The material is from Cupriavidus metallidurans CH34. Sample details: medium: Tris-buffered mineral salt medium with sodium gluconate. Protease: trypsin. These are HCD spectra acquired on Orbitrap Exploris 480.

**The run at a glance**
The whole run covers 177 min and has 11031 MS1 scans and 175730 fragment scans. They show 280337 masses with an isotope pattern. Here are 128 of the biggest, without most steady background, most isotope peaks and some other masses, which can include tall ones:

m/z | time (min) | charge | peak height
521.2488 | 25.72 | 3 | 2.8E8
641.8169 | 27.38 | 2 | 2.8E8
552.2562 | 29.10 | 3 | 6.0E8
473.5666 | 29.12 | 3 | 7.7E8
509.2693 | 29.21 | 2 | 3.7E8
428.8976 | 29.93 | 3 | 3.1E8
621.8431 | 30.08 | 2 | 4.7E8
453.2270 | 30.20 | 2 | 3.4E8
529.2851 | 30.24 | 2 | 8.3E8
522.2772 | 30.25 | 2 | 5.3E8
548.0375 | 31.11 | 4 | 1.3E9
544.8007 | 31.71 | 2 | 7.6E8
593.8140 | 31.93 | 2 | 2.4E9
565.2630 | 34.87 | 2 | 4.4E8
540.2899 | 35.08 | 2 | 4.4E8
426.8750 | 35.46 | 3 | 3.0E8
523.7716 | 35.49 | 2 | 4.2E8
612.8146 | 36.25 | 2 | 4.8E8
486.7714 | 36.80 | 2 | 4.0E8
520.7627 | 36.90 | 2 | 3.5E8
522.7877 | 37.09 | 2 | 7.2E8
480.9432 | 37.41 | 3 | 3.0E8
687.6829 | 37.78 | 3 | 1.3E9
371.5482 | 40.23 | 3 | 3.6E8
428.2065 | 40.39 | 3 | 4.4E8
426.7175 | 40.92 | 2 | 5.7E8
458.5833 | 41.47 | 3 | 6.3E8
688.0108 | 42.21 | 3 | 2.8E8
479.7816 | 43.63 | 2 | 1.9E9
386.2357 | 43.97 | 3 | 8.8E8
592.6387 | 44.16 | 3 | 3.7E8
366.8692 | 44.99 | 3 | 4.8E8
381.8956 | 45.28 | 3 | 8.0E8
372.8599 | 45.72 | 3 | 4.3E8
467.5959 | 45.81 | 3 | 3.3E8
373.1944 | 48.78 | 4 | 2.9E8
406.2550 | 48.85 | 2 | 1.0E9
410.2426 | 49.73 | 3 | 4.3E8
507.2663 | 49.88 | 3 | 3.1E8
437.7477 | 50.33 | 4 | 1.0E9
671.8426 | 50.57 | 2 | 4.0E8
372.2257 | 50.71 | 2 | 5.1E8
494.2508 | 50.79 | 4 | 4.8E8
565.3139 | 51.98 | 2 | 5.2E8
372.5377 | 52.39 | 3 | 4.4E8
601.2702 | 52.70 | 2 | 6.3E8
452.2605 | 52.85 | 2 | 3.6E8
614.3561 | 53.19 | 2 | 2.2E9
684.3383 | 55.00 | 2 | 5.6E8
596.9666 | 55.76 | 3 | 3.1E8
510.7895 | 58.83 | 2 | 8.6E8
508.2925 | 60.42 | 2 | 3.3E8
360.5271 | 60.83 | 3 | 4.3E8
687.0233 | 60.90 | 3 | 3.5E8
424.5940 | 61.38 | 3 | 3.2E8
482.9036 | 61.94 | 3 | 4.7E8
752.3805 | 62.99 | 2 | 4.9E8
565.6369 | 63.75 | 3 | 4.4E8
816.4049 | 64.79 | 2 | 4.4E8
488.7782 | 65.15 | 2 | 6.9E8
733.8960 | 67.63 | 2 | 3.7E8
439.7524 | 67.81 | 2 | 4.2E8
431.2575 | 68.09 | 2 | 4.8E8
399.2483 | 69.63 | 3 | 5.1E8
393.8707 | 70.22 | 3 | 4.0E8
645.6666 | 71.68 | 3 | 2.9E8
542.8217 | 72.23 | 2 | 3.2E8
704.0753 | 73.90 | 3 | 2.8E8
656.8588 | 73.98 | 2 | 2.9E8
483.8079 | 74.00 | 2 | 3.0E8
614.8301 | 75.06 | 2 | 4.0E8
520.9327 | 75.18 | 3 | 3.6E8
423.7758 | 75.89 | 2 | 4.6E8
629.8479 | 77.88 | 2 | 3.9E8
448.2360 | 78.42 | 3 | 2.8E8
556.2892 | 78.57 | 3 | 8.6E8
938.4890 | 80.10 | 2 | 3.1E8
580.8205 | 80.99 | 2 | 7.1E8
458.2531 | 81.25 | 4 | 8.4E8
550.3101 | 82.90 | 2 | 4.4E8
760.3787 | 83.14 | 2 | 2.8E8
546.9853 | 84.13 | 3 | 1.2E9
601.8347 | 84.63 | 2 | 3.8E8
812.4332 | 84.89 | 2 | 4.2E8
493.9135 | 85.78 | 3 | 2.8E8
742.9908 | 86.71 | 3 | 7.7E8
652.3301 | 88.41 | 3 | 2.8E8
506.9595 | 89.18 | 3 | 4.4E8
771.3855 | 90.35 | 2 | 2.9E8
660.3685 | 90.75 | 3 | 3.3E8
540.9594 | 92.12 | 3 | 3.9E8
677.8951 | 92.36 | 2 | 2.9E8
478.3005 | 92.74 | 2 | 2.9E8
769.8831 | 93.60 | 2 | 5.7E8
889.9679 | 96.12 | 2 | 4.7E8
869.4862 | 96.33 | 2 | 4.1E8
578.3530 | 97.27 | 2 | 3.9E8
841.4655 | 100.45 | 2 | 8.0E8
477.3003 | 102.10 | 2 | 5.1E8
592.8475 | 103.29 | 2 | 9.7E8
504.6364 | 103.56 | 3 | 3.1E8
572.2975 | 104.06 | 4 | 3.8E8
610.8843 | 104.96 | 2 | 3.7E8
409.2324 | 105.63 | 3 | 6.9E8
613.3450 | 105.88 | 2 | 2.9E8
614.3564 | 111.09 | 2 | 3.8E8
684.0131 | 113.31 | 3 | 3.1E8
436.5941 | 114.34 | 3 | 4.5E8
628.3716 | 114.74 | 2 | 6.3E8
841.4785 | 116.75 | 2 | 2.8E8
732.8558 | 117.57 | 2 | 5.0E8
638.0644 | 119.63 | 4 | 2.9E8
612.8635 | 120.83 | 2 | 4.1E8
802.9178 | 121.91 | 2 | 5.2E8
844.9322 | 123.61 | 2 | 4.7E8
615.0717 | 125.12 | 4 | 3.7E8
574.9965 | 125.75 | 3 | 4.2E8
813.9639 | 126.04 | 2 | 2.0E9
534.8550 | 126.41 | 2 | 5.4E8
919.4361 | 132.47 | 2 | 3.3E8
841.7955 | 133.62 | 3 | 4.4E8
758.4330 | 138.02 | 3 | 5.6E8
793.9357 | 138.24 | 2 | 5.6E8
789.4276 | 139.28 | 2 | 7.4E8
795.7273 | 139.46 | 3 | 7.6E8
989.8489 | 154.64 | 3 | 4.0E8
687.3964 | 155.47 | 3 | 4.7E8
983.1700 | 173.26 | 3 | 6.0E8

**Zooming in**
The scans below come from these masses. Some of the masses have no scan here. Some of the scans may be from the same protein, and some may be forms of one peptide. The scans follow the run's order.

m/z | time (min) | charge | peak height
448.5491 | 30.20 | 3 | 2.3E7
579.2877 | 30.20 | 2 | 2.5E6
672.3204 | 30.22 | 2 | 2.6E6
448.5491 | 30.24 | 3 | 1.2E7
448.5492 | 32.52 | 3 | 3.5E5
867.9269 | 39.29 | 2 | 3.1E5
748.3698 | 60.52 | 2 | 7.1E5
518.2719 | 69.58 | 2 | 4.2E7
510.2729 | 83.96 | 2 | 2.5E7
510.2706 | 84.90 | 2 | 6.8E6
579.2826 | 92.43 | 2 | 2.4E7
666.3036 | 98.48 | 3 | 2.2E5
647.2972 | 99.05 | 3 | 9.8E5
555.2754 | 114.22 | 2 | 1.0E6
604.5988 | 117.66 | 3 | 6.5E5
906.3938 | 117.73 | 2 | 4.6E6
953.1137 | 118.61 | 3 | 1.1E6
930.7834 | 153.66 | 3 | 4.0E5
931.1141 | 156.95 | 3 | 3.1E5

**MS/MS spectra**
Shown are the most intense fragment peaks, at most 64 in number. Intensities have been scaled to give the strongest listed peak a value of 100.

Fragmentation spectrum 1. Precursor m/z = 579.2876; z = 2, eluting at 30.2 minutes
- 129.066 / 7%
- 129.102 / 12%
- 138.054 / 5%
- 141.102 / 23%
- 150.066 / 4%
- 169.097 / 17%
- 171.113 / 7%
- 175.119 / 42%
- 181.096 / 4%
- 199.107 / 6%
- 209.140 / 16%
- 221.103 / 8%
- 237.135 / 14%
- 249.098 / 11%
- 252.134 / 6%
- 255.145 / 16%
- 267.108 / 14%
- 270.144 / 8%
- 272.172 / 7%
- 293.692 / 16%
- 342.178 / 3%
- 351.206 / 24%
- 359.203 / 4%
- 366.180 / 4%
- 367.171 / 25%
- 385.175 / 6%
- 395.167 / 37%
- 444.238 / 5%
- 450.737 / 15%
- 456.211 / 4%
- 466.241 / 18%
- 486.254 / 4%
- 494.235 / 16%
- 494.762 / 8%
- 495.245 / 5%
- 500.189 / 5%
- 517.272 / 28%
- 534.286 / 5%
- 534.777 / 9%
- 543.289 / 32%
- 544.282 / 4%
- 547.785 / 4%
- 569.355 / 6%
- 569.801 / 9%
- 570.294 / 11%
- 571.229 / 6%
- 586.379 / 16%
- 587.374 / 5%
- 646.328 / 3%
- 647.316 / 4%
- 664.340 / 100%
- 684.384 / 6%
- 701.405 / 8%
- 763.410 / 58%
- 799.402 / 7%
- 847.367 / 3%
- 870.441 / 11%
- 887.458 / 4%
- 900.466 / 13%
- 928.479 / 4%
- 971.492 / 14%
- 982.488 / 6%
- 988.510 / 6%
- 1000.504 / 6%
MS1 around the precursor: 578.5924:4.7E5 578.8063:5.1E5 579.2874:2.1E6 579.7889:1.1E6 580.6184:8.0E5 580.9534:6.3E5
Sequences that fit: {"GAEHVFGTSPR": "99%"}
From: Phosphoenolpyruvate carboxykinase [GTP] (pckG, Q1LHC7)
Labelled peaks:
129.066: b2
175.119: y1
209.140: internal HV-28
237.135: internal HV
249.098: internal EH-18
255.145: y2-17
267.108: internal EH
272.172: y2
342.178: y3-17
359.203: y3
367.171: a4
395.167: b4
450.737: y8(2+)
466.241: a5
494.235: b5
517.272: y5
646.328: y6-18
647.316: y6-17
664.340: y6
763.410: y7
900.466: y8

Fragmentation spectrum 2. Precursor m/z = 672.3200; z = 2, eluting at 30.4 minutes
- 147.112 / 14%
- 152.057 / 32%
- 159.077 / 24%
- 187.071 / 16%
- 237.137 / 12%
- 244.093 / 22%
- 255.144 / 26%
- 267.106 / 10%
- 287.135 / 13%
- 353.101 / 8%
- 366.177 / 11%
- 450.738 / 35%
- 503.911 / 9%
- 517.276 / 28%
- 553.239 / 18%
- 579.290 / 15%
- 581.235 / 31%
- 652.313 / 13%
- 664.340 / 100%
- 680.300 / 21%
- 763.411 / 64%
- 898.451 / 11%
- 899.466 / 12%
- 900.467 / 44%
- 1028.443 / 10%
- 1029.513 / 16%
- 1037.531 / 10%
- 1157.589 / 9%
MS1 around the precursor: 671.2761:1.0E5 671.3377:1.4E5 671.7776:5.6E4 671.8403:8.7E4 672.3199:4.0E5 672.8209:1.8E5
Compared with scan 1, the neutral mass is about 186.06 Da heavier. The two peak together, so the shorter may have broken off the longer in the ion source. Recurring here: scan 1's y5, y6, y7, y8 and y8(2+). Shifted by that mass: scan 1's b4 to 581.235 (b6 here), b5 to 680.300 (b7 here).
Sequences that fit: {"GEGAEHVFGTSPR": "99%"}
From: Phosphoenolpyruvate carboxykinase [GTP] (pckG, Q1LHC7)
Labelled peaks:
159.077: a2
187.071: b2
237.137: internal HV
244.093: b3
255.144: y2-17
366.177: internal EHV
450.738: y8(2+)
517.276: y5
553.239: a6
579.290: y11(2+)
581.235: b6
664.340: y6
680.300: b7
763.411: y7
900.467: y8
1029.513: y9
1157.589: y11

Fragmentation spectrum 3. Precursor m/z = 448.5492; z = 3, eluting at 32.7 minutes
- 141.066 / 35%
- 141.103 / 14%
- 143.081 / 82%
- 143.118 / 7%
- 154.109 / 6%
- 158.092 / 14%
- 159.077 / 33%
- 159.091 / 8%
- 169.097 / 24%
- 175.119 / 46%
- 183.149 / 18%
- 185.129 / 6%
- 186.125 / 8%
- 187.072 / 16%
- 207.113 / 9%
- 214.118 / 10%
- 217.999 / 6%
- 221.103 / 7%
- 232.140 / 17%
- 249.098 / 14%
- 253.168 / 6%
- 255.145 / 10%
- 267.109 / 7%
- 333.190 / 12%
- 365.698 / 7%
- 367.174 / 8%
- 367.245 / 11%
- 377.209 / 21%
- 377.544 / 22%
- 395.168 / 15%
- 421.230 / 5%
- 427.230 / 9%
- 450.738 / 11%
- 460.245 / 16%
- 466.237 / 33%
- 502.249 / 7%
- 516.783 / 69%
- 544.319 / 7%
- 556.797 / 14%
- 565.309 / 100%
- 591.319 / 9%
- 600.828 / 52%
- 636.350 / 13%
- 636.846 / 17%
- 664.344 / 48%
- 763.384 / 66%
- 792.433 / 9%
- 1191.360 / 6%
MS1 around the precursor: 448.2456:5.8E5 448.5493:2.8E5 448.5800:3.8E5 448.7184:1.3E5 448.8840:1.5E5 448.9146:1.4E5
The same neutral mass as scan 2, in a different charge state, but 2 min later. Shared peaks include that scan's b2, y6 and y8(2+).
Sequences that fit: {"GEGAEHVFGTSPR": "90%"}
From: Phosphoenolpyruvate carboxykinase [GTP] (pckG, Q1LHC7)
Labelled peaks:
158.092: y1-17
159.077: a2
175.119: y1
187.072: b2
255.145: y2-17
450.738: y8(2+)
460.245: y4
664.344: y6

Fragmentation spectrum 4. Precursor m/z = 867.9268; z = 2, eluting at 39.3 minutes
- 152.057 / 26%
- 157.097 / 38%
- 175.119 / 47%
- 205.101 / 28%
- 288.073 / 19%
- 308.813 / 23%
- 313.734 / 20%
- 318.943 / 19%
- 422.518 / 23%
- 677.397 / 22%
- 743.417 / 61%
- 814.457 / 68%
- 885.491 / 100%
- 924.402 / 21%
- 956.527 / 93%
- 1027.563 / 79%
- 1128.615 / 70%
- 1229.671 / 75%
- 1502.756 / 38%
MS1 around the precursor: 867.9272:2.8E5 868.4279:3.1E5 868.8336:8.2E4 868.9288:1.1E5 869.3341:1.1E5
Sequences that fit: {"TMGSETTAAAAGQQGVVR": "99%"}
From: Phosphoenolpyruvate carboxykinase [GTP] (pckG, Q1LHC7)
Labelled peaks:
157.097: internal GV
175.119: y1
205.101: a2
743.417: y7
814.457: y8
885.491: y9
956.527: y10
1027.563: y11
1128.615: y12
1229.671: y13
1502.756: y16

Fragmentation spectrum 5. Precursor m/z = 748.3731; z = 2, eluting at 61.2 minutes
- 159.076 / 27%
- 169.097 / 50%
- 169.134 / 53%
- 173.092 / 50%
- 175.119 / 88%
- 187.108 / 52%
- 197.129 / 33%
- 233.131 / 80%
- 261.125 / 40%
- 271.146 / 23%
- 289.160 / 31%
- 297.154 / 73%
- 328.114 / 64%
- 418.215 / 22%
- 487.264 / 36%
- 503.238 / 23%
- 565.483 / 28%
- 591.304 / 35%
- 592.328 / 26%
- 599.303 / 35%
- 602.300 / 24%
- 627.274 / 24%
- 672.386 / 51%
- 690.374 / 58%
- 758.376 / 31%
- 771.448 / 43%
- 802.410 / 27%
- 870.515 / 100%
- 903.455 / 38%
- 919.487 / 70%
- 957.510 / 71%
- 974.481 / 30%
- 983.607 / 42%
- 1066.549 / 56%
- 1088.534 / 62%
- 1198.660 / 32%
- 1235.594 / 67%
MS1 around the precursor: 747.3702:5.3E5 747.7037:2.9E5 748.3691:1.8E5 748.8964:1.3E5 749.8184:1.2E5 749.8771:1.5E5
Sequences that fit: {"TAEQFTQVTSIDR": "99%"}
From: Phosphoenolpyruvate carboxykinase [GTP] (pckG, Q1LHC7)
Labelled peaks:
173.092: b2
175.119: y1
591.304: y5
690.374: y6
919.487: y8
1066.549: y9

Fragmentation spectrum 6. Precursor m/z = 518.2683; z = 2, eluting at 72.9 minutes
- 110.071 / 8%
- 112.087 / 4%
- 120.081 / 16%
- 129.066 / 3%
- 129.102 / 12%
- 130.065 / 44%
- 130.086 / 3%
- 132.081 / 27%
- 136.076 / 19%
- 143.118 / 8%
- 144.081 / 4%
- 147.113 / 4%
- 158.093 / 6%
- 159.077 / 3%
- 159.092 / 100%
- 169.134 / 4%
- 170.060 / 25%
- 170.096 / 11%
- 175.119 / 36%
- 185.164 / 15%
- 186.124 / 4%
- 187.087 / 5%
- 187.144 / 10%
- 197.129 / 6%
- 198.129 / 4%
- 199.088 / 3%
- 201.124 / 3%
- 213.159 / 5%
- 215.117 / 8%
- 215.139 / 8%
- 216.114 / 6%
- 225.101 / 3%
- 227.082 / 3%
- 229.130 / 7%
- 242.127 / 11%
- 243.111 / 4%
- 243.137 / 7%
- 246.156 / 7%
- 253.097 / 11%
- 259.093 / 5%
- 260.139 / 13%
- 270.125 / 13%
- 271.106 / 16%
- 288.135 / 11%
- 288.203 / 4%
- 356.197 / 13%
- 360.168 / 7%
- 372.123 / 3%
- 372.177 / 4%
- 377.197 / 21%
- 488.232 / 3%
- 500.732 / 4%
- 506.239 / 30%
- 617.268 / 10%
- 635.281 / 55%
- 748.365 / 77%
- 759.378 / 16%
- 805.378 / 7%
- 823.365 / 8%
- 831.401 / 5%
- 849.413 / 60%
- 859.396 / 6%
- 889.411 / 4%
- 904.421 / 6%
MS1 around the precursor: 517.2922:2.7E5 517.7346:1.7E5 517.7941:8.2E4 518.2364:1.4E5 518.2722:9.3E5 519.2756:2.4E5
Sequences that fit: {"VLSWM(ox)IDR": "80%"}
From: Phosphoenolpyruvate carboxykinase [GTP] (pckG, Q1LHC7), if the peptide is right
Labelled peaks:
112.087: imm R-17
158.093: y1-17
159.092: imm W
175.119: y1
185.164: a2
213.159: b2
360.168: y5-17(2+)
759.378: y6-64
805.378: y6-18
823.365: y6
Likely co-fragmented peptide: WTIEEMAR, charge 2, m/z 518.25; its peaks: y2 246.156, b2 288.135, y3 377.197, y4 506.239, y5 635.281, y6 748.365, y7 849.413

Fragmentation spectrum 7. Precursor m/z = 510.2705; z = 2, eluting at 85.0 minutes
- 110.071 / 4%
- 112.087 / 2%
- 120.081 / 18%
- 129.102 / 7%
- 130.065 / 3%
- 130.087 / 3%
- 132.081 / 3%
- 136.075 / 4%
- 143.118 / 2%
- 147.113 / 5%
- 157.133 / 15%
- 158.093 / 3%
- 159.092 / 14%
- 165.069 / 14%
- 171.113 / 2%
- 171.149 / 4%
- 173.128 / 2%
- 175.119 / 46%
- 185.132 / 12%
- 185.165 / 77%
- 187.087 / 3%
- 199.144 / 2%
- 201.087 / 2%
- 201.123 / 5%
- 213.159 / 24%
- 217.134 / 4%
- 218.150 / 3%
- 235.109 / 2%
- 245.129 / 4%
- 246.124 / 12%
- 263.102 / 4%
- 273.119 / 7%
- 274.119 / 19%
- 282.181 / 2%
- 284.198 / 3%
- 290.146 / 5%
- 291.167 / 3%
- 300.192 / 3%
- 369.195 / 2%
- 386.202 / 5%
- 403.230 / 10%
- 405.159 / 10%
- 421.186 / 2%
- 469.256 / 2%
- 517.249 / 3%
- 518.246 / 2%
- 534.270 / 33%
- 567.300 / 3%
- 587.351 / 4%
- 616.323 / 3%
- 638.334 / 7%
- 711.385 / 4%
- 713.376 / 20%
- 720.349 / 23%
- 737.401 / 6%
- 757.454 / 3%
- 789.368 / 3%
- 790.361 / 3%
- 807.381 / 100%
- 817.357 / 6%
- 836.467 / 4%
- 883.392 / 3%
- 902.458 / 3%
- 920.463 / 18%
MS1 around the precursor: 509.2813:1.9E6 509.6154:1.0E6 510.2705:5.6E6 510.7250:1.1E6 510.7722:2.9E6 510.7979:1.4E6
Sequences that fit: {"VLSWMIDR": "99%"}
From: Phosphoenolpyruvate carboxykinase [GTP] (pckG, Q1LHC7)
Labelled peaks:
112.087: imm R-17
158.093: y1-17
159.092: imm W
173.128: internal LS-28
175.119: y1
185.165: a2
201.123: internal LS
213.159: b2
246.124: internal SW-28
273.119: y2-17
274.119: internal SW
282.181: b3-18
290.146: y2
300.192: b3
386.202: y3-17
403.230: y3
405.159: internal SWM
517.249: y4-17
518.246: internal LSWM
534.270: y4
720.349: y5
789.368: y6-18
790.361: y6-17
807.381: y6
902.458: y7-18
920.463: y7

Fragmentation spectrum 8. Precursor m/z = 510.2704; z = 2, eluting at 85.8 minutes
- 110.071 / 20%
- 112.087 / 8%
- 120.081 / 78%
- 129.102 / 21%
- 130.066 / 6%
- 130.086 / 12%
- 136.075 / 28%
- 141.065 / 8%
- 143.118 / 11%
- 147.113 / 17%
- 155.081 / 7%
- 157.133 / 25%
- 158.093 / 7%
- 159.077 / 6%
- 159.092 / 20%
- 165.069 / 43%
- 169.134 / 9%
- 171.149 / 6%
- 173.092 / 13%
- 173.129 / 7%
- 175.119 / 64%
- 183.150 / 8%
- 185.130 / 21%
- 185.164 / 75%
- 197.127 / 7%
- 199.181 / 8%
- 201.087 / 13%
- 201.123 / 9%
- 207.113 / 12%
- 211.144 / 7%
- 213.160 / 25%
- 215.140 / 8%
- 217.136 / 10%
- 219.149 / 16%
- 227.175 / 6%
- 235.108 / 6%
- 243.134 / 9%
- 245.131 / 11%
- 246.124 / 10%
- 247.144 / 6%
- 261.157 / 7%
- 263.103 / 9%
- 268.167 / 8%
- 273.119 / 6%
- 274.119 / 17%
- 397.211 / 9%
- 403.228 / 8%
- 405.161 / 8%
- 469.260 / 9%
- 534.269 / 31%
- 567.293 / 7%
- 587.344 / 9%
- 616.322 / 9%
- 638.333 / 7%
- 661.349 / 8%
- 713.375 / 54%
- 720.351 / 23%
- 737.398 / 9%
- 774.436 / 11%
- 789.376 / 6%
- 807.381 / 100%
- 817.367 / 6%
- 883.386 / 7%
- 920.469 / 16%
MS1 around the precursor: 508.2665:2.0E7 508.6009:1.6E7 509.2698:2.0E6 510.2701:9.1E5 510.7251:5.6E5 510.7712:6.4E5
The same precursor as scan 7. Recurring here: that scan's b2, y1, y3, y4, y5, y6 and y7.
Sequences that fit: {"VLSWMIDR": "99%"}
From: Phosphoenolpyruvate carboxykinase [GTP] (pckG, Q1LHC7)
Labelled peaks:
112.087: imm R-17
158.093: y1-17
159.092: imm W
175.119: y1
185.164: a2
213.160: b2
273.119: y2-17
403.228: y3
405.161: internal SWM
534.269: y4
720.351: y5
789.376: y6-18
807.381: y6
920.469: y7

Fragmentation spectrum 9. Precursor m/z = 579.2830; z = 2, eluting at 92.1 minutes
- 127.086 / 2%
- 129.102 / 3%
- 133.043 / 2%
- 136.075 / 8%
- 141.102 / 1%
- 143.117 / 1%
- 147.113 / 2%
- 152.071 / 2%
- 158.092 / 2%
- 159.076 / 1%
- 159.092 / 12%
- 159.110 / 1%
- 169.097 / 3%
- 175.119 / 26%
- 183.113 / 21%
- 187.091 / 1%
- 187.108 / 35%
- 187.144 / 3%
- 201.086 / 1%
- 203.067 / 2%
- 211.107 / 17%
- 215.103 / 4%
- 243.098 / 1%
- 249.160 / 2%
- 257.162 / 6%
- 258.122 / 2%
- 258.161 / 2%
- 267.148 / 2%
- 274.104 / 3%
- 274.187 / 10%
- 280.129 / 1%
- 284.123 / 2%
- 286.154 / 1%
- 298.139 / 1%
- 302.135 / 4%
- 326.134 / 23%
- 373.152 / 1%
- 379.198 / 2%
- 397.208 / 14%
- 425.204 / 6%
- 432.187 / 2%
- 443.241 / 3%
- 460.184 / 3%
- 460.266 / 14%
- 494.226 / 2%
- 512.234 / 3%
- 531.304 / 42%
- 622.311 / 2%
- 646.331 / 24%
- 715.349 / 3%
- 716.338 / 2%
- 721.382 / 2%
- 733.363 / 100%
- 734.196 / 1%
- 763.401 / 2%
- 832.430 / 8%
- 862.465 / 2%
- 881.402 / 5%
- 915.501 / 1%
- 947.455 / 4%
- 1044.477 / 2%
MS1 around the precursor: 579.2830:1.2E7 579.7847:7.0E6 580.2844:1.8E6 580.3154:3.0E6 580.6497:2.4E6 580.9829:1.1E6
Sequences that fit: {"IYC(cam)VNWFR": "90%"}
From: Phosphoenolpyruvate carboxykinase [GTP] (pckG, Q1LHC7)
Labelled peaks:
133.043: imm C(cam)
136.075: imm Y
158.092: y1-17
159.092: imm W
175.119: y1
249.160: a2
622.311: y4
721.382: y5
881.402: y6
1044.477: y7

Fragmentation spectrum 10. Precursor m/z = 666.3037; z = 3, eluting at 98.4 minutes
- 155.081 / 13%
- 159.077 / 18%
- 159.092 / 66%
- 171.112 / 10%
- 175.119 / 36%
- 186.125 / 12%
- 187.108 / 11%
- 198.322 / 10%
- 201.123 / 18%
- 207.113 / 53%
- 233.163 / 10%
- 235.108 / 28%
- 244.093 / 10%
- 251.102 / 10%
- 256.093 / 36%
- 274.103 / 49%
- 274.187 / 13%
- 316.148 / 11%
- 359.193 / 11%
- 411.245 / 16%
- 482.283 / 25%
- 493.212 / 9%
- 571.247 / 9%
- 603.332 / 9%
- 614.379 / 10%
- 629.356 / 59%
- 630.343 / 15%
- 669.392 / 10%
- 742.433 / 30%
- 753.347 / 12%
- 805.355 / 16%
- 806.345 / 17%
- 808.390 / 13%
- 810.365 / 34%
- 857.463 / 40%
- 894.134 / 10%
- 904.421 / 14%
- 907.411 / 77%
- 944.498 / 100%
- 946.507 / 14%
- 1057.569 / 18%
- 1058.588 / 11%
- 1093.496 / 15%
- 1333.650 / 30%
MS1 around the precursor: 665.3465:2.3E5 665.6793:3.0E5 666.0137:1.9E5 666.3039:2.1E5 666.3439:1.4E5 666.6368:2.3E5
Sequences that fit: {"K(cam)DADGNFVWPGFGENMR": "35%"}
From: Phosphoenolpyruvate carboxykinase [GTP] (pckG, Q1LHC7), if the peptide is right
Labelled peaks:
159.092: imm W
175.119: y1
235.108: b4-18(2+)
244.093: internal ADG
753.347: y6
805.355: b7
810.365: y7
904.421: b8
907.411: y8
1093.496: y9

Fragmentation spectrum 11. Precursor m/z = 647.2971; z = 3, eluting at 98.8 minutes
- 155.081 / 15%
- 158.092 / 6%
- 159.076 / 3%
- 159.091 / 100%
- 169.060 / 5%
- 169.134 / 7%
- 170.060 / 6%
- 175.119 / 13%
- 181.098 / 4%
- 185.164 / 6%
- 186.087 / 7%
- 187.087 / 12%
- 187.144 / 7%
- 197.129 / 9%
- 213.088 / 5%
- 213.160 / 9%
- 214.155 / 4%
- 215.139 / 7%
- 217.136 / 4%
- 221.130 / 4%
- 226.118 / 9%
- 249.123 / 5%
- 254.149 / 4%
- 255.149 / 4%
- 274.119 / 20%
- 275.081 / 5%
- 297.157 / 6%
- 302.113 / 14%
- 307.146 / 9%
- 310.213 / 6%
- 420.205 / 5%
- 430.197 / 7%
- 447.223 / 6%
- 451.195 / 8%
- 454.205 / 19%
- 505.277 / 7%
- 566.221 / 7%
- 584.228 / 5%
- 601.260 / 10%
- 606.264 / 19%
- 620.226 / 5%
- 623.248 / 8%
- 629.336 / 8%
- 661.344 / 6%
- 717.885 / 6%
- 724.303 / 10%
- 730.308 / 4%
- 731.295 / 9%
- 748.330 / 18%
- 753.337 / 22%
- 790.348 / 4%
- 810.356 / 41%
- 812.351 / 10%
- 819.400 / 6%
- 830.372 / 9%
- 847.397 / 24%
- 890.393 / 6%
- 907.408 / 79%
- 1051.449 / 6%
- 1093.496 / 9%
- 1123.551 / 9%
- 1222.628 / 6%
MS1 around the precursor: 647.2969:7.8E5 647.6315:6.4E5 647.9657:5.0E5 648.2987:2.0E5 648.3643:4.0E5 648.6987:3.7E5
Sequences that fit: {"KDADGNFVWPGFGENMR": "99%"}
From: Phosphoenolpyruvate carboxykinase [GTP] (pckG, Q1LHC7)
Labelled peaks:
155.081: internal PG
158.092: y1-17
159.091: imm W
175.119: y1
226.118: b2-18
297.157: b3-18
420.205: y3
430.197: b4
454.205: y8(2+)
584.228: b6-17
601.260: b6
606.264: y5
730.308: b7-18
731.295: b7-17
748.330: b7
753.337: y6
810.356: y7
819.400: a8
830.372: b8-17
847.397: b8
890.393: y8-17
907.408: y8
1093.496: y9

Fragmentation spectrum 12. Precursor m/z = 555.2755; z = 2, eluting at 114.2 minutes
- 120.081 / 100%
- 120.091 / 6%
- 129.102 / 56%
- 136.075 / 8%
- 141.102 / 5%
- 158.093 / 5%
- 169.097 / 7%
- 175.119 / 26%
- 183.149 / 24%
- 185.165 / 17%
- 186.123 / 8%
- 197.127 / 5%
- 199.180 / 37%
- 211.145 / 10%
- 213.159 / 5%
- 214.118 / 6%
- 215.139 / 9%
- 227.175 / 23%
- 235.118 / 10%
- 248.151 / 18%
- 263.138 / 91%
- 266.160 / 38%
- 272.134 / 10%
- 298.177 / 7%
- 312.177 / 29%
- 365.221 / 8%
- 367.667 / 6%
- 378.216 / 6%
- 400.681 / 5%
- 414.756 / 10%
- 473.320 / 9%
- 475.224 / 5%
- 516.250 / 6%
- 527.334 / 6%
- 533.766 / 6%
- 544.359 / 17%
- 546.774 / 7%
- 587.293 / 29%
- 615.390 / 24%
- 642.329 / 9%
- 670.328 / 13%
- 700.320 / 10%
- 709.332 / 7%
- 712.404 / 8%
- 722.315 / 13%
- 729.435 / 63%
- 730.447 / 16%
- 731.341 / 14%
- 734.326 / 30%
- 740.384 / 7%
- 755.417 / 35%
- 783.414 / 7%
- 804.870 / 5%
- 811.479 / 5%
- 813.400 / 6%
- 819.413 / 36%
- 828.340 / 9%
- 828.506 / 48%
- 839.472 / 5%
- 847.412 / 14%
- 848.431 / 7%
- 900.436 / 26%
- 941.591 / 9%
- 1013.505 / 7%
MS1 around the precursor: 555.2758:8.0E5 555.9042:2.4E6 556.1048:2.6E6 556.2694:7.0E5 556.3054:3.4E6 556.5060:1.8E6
Sequences that fit: {"RDPFAM(ox)LPF": "98%"}
From: Phosphoenolpyruvate carboxykinase [GTP] (pckG, Q1LHC7)
Labelled peaks:
120.081: imm F
263.138: y2
272.134: b2
367.667: b6(2+)
516.250: b4
587.293: b5
670.328: b6-64
734.326: b6
783.414: b7-64
819.413: a7
847.412: b7

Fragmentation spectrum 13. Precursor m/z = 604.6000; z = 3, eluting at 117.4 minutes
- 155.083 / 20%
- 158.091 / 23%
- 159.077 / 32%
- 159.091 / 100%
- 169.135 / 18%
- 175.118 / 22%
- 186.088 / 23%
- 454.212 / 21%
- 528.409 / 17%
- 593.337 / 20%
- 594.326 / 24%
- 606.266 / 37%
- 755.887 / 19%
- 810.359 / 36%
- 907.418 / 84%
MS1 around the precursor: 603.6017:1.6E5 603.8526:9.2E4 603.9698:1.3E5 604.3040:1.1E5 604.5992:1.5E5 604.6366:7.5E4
Against scan 11, this peptide measures about 128.09 Da lighter. The peaks in common include that scan's y1, y5, y7, y8 and y8(2+).
Sequences that fit: {"DADGNFVWPGFGENMR": "85%"}
From: Phosphoenolpyruvate carboxykinase [GTP] (pckG, Q1LHC7)
Labelled peaks:
155.083: internal PG
158.091: y1-17
159.077: a2
159.091: imm W
175.118: y1
454.212: y8(2+)
606.266: y5
810.359: y7
907.418: y8

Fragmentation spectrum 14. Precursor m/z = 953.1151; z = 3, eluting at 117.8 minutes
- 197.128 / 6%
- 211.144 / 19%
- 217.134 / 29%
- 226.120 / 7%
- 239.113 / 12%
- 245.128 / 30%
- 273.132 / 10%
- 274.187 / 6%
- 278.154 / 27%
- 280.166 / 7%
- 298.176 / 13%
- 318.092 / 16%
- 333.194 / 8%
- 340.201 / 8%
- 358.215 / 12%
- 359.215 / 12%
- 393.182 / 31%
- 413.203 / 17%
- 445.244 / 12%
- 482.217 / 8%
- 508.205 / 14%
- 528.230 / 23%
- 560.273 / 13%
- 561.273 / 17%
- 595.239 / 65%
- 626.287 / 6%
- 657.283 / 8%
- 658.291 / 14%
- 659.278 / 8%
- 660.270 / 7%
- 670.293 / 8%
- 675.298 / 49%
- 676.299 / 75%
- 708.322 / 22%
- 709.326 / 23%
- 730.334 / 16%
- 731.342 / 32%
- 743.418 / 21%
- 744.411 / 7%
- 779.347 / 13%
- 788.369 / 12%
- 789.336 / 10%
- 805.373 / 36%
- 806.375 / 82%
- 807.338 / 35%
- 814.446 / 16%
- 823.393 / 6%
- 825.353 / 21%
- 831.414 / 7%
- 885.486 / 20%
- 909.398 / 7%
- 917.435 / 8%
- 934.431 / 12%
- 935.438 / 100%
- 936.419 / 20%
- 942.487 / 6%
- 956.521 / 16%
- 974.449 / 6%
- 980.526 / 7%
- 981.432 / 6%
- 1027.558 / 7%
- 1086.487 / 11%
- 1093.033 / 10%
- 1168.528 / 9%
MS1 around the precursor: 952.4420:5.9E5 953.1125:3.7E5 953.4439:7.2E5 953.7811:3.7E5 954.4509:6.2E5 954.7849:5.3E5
Compared with scan 4, this peptide measures about 1122.48 Da heavier. Recurring here: scan 4's y7, y8, y9, y10 and y11.
Sequences that fit: {"NWTEGVYMAATMGSETTAAAAGQQGVVR": "90%"}
From: Phosphoenolpyruvate carboxykinase [GTP] (pckG, Q1LHC7)
Labelled peaks:
273.132: a2
274.187: y2
743.418: y7
814.446: y8
885.486: y9
956.521: y10
1027.558: y11

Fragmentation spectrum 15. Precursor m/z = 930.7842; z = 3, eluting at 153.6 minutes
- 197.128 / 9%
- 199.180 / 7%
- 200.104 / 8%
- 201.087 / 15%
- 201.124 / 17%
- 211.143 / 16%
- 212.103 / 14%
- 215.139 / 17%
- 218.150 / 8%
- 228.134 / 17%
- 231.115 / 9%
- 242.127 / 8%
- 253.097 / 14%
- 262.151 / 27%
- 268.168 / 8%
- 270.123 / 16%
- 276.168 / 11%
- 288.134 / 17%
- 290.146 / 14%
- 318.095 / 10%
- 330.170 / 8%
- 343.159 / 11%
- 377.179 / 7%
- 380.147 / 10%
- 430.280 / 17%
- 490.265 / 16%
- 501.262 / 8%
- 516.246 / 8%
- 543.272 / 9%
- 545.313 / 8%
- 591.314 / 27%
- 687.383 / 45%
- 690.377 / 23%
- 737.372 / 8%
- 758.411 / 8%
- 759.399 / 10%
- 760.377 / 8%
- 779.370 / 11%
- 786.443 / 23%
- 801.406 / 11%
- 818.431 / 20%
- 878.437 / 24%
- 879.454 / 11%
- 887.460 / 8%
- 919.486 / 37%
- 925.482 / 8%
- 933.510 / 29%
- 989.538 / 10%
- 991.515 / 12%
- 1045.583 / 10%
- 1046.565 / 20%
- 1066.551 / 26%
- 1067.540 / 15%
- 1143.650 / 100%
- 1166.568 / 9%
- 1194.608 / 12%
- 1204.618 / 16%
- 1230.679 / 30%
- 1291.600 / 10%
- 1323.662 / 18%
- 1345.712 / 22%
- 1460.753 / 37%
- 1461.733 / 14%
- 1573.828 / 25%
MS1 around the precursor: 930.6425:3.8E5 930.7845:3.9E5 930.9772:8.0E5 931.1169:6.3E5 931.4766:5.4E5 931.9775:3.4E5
Relative to scan 5, the neutral mass is about 1294.60 Da heavier. Recurring here: that scan's y5, y6, y8 and y9.
Sequences that fit: {"YTDLNWNGLAFTAEQFTQVTSIDR": "90%"}
From: Phosphoenolpyruvate carboxykinase [GTP] (pckG, Q1LHC7)
Labelled peaks:
290.146: y2
343.159: internal DLN
380.147: b3
490.265: y4
591.314: y5
690.377: y6
801.406: y7-17
818.431: y7
919.486: y8
1066.551: y9
1194.608: y10
1323.662: y11

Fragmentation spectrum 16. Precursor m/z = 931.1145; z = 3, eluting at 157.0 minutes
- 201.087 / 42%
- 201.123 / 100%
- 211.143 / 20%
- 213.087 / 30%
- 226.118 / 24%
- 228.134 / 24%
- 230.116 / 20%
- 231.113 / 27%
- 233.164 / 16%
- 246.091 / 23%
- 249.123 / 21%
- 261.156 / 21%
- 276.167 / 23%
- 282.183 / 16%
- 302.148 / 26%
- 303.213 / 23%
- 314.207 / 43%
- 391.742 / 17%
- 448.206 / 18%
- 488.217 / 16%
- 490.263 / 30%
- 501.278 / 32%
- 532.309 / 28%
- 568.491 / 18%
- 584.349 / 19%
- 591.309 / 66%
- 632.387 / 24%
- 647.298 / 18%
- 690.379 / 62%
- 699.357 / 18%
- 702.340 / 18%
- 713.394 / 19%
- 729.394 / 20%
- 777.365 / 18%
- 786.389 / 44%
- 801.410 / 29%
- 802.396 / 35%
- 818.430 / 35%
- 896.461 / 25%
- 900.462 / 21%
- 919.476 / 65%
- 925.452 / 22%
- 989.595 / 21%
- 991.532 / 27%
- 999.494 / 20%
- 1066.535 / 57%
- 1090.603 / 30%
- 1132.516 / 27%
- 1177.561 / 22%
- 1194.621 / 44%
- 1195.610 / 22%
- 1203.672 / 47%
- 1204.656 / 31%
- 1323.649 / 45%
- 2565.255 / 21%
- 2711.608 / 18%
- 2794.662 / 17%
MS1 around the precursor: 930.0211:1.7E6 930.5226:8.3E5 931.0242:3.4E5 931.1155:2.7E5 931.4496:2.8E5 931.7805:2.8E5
Sequences that fit: {"YTDLNWN(deam)GLAFTAEQFTQVTSIDR": "40%", "YTDLN(deam)WNGLAFTAEQFTQVTSIDR": "25%", "YTDLNWNGLAFTAEQFTQVTSIDR via the M+1 peak": "25%"}
From: Phosphoenolpyruvate carboxykinase [GTP] (pckG, Q1LHC7)
Labelled peaks (best match):
490.263: y4
591.309: y5
690.379: y6
801.410: y7-17
818.430: y7
919.476: y8
925.452: parent-17(3+)
1066.535: y9
1132.516: b10-17
1194.621: y10
1323.649: y11

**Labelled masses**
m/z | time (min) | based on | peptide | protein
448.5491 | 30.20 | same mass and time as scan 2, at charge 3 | GEGAEHVFGTSPR | pckG
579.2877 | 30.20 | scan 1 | GAEHVFGTSPR | pckG
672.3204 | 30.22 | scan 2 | GEGAEHVFGTSPR | pckG
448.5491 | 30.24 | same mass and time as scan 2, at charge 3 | GEGAEHVFGTSPR | pckG
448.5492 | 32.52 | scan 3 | GEGAEHVFGTSPR | pckG
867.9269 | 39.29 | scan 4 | TMGSETTAAAAGQQGVVR | pckG
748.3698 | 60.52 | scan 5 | TAEQFTQVTSIDR | pckG
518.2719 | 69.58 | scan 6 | VLSWM(ox)IDR (uncertain) | pckG, if the peptide is right
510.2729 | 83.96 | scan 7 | VLSWMIDR | pckG
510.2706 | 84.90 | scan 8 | VLSWMIDR | pckG
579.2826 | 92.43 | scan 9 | IYC(cam)VNWFR | pckG
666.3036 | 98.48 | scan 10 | K(cam)DADGNFVWPGFGENMR (only a guess) | pckG, if the peptide is right
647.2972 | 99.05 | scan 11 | KDADGNFVWPGFGENMR | pckG
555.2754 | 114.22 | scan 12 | RDPFAM(ox)LPF | pckG
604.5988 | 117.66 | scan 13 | DADGNFVWPGFGENMR | pckG
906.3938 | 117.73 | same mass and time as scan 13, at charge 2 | DADGNFVWPGFGENMR | pckG
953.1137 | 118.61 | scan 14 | NWTEGVYMAATMGSETTAAAAGQQGVVR | pckG
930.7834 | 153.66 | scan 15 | YTDLNWNGLAFTAEQFTQVTSIDR | pckG
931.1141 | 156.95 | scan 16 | YTDLNWN(deam)GLAFTAEQFTQVTSIDR (uncertain) | pckG

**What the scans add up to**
- Scans 1, 2, 3, 4, 5, 7, 8, 9, 11, 12, 13, 14, 15 and 16: 11 peptides of Phosphoenolpyruvate carboxykinase [GTP] (pckG, Q1LHC7). These scans cover residues 442-478, 507-539 and 544-580 of its 618 residues. Scans 6 and 10 may belong here too.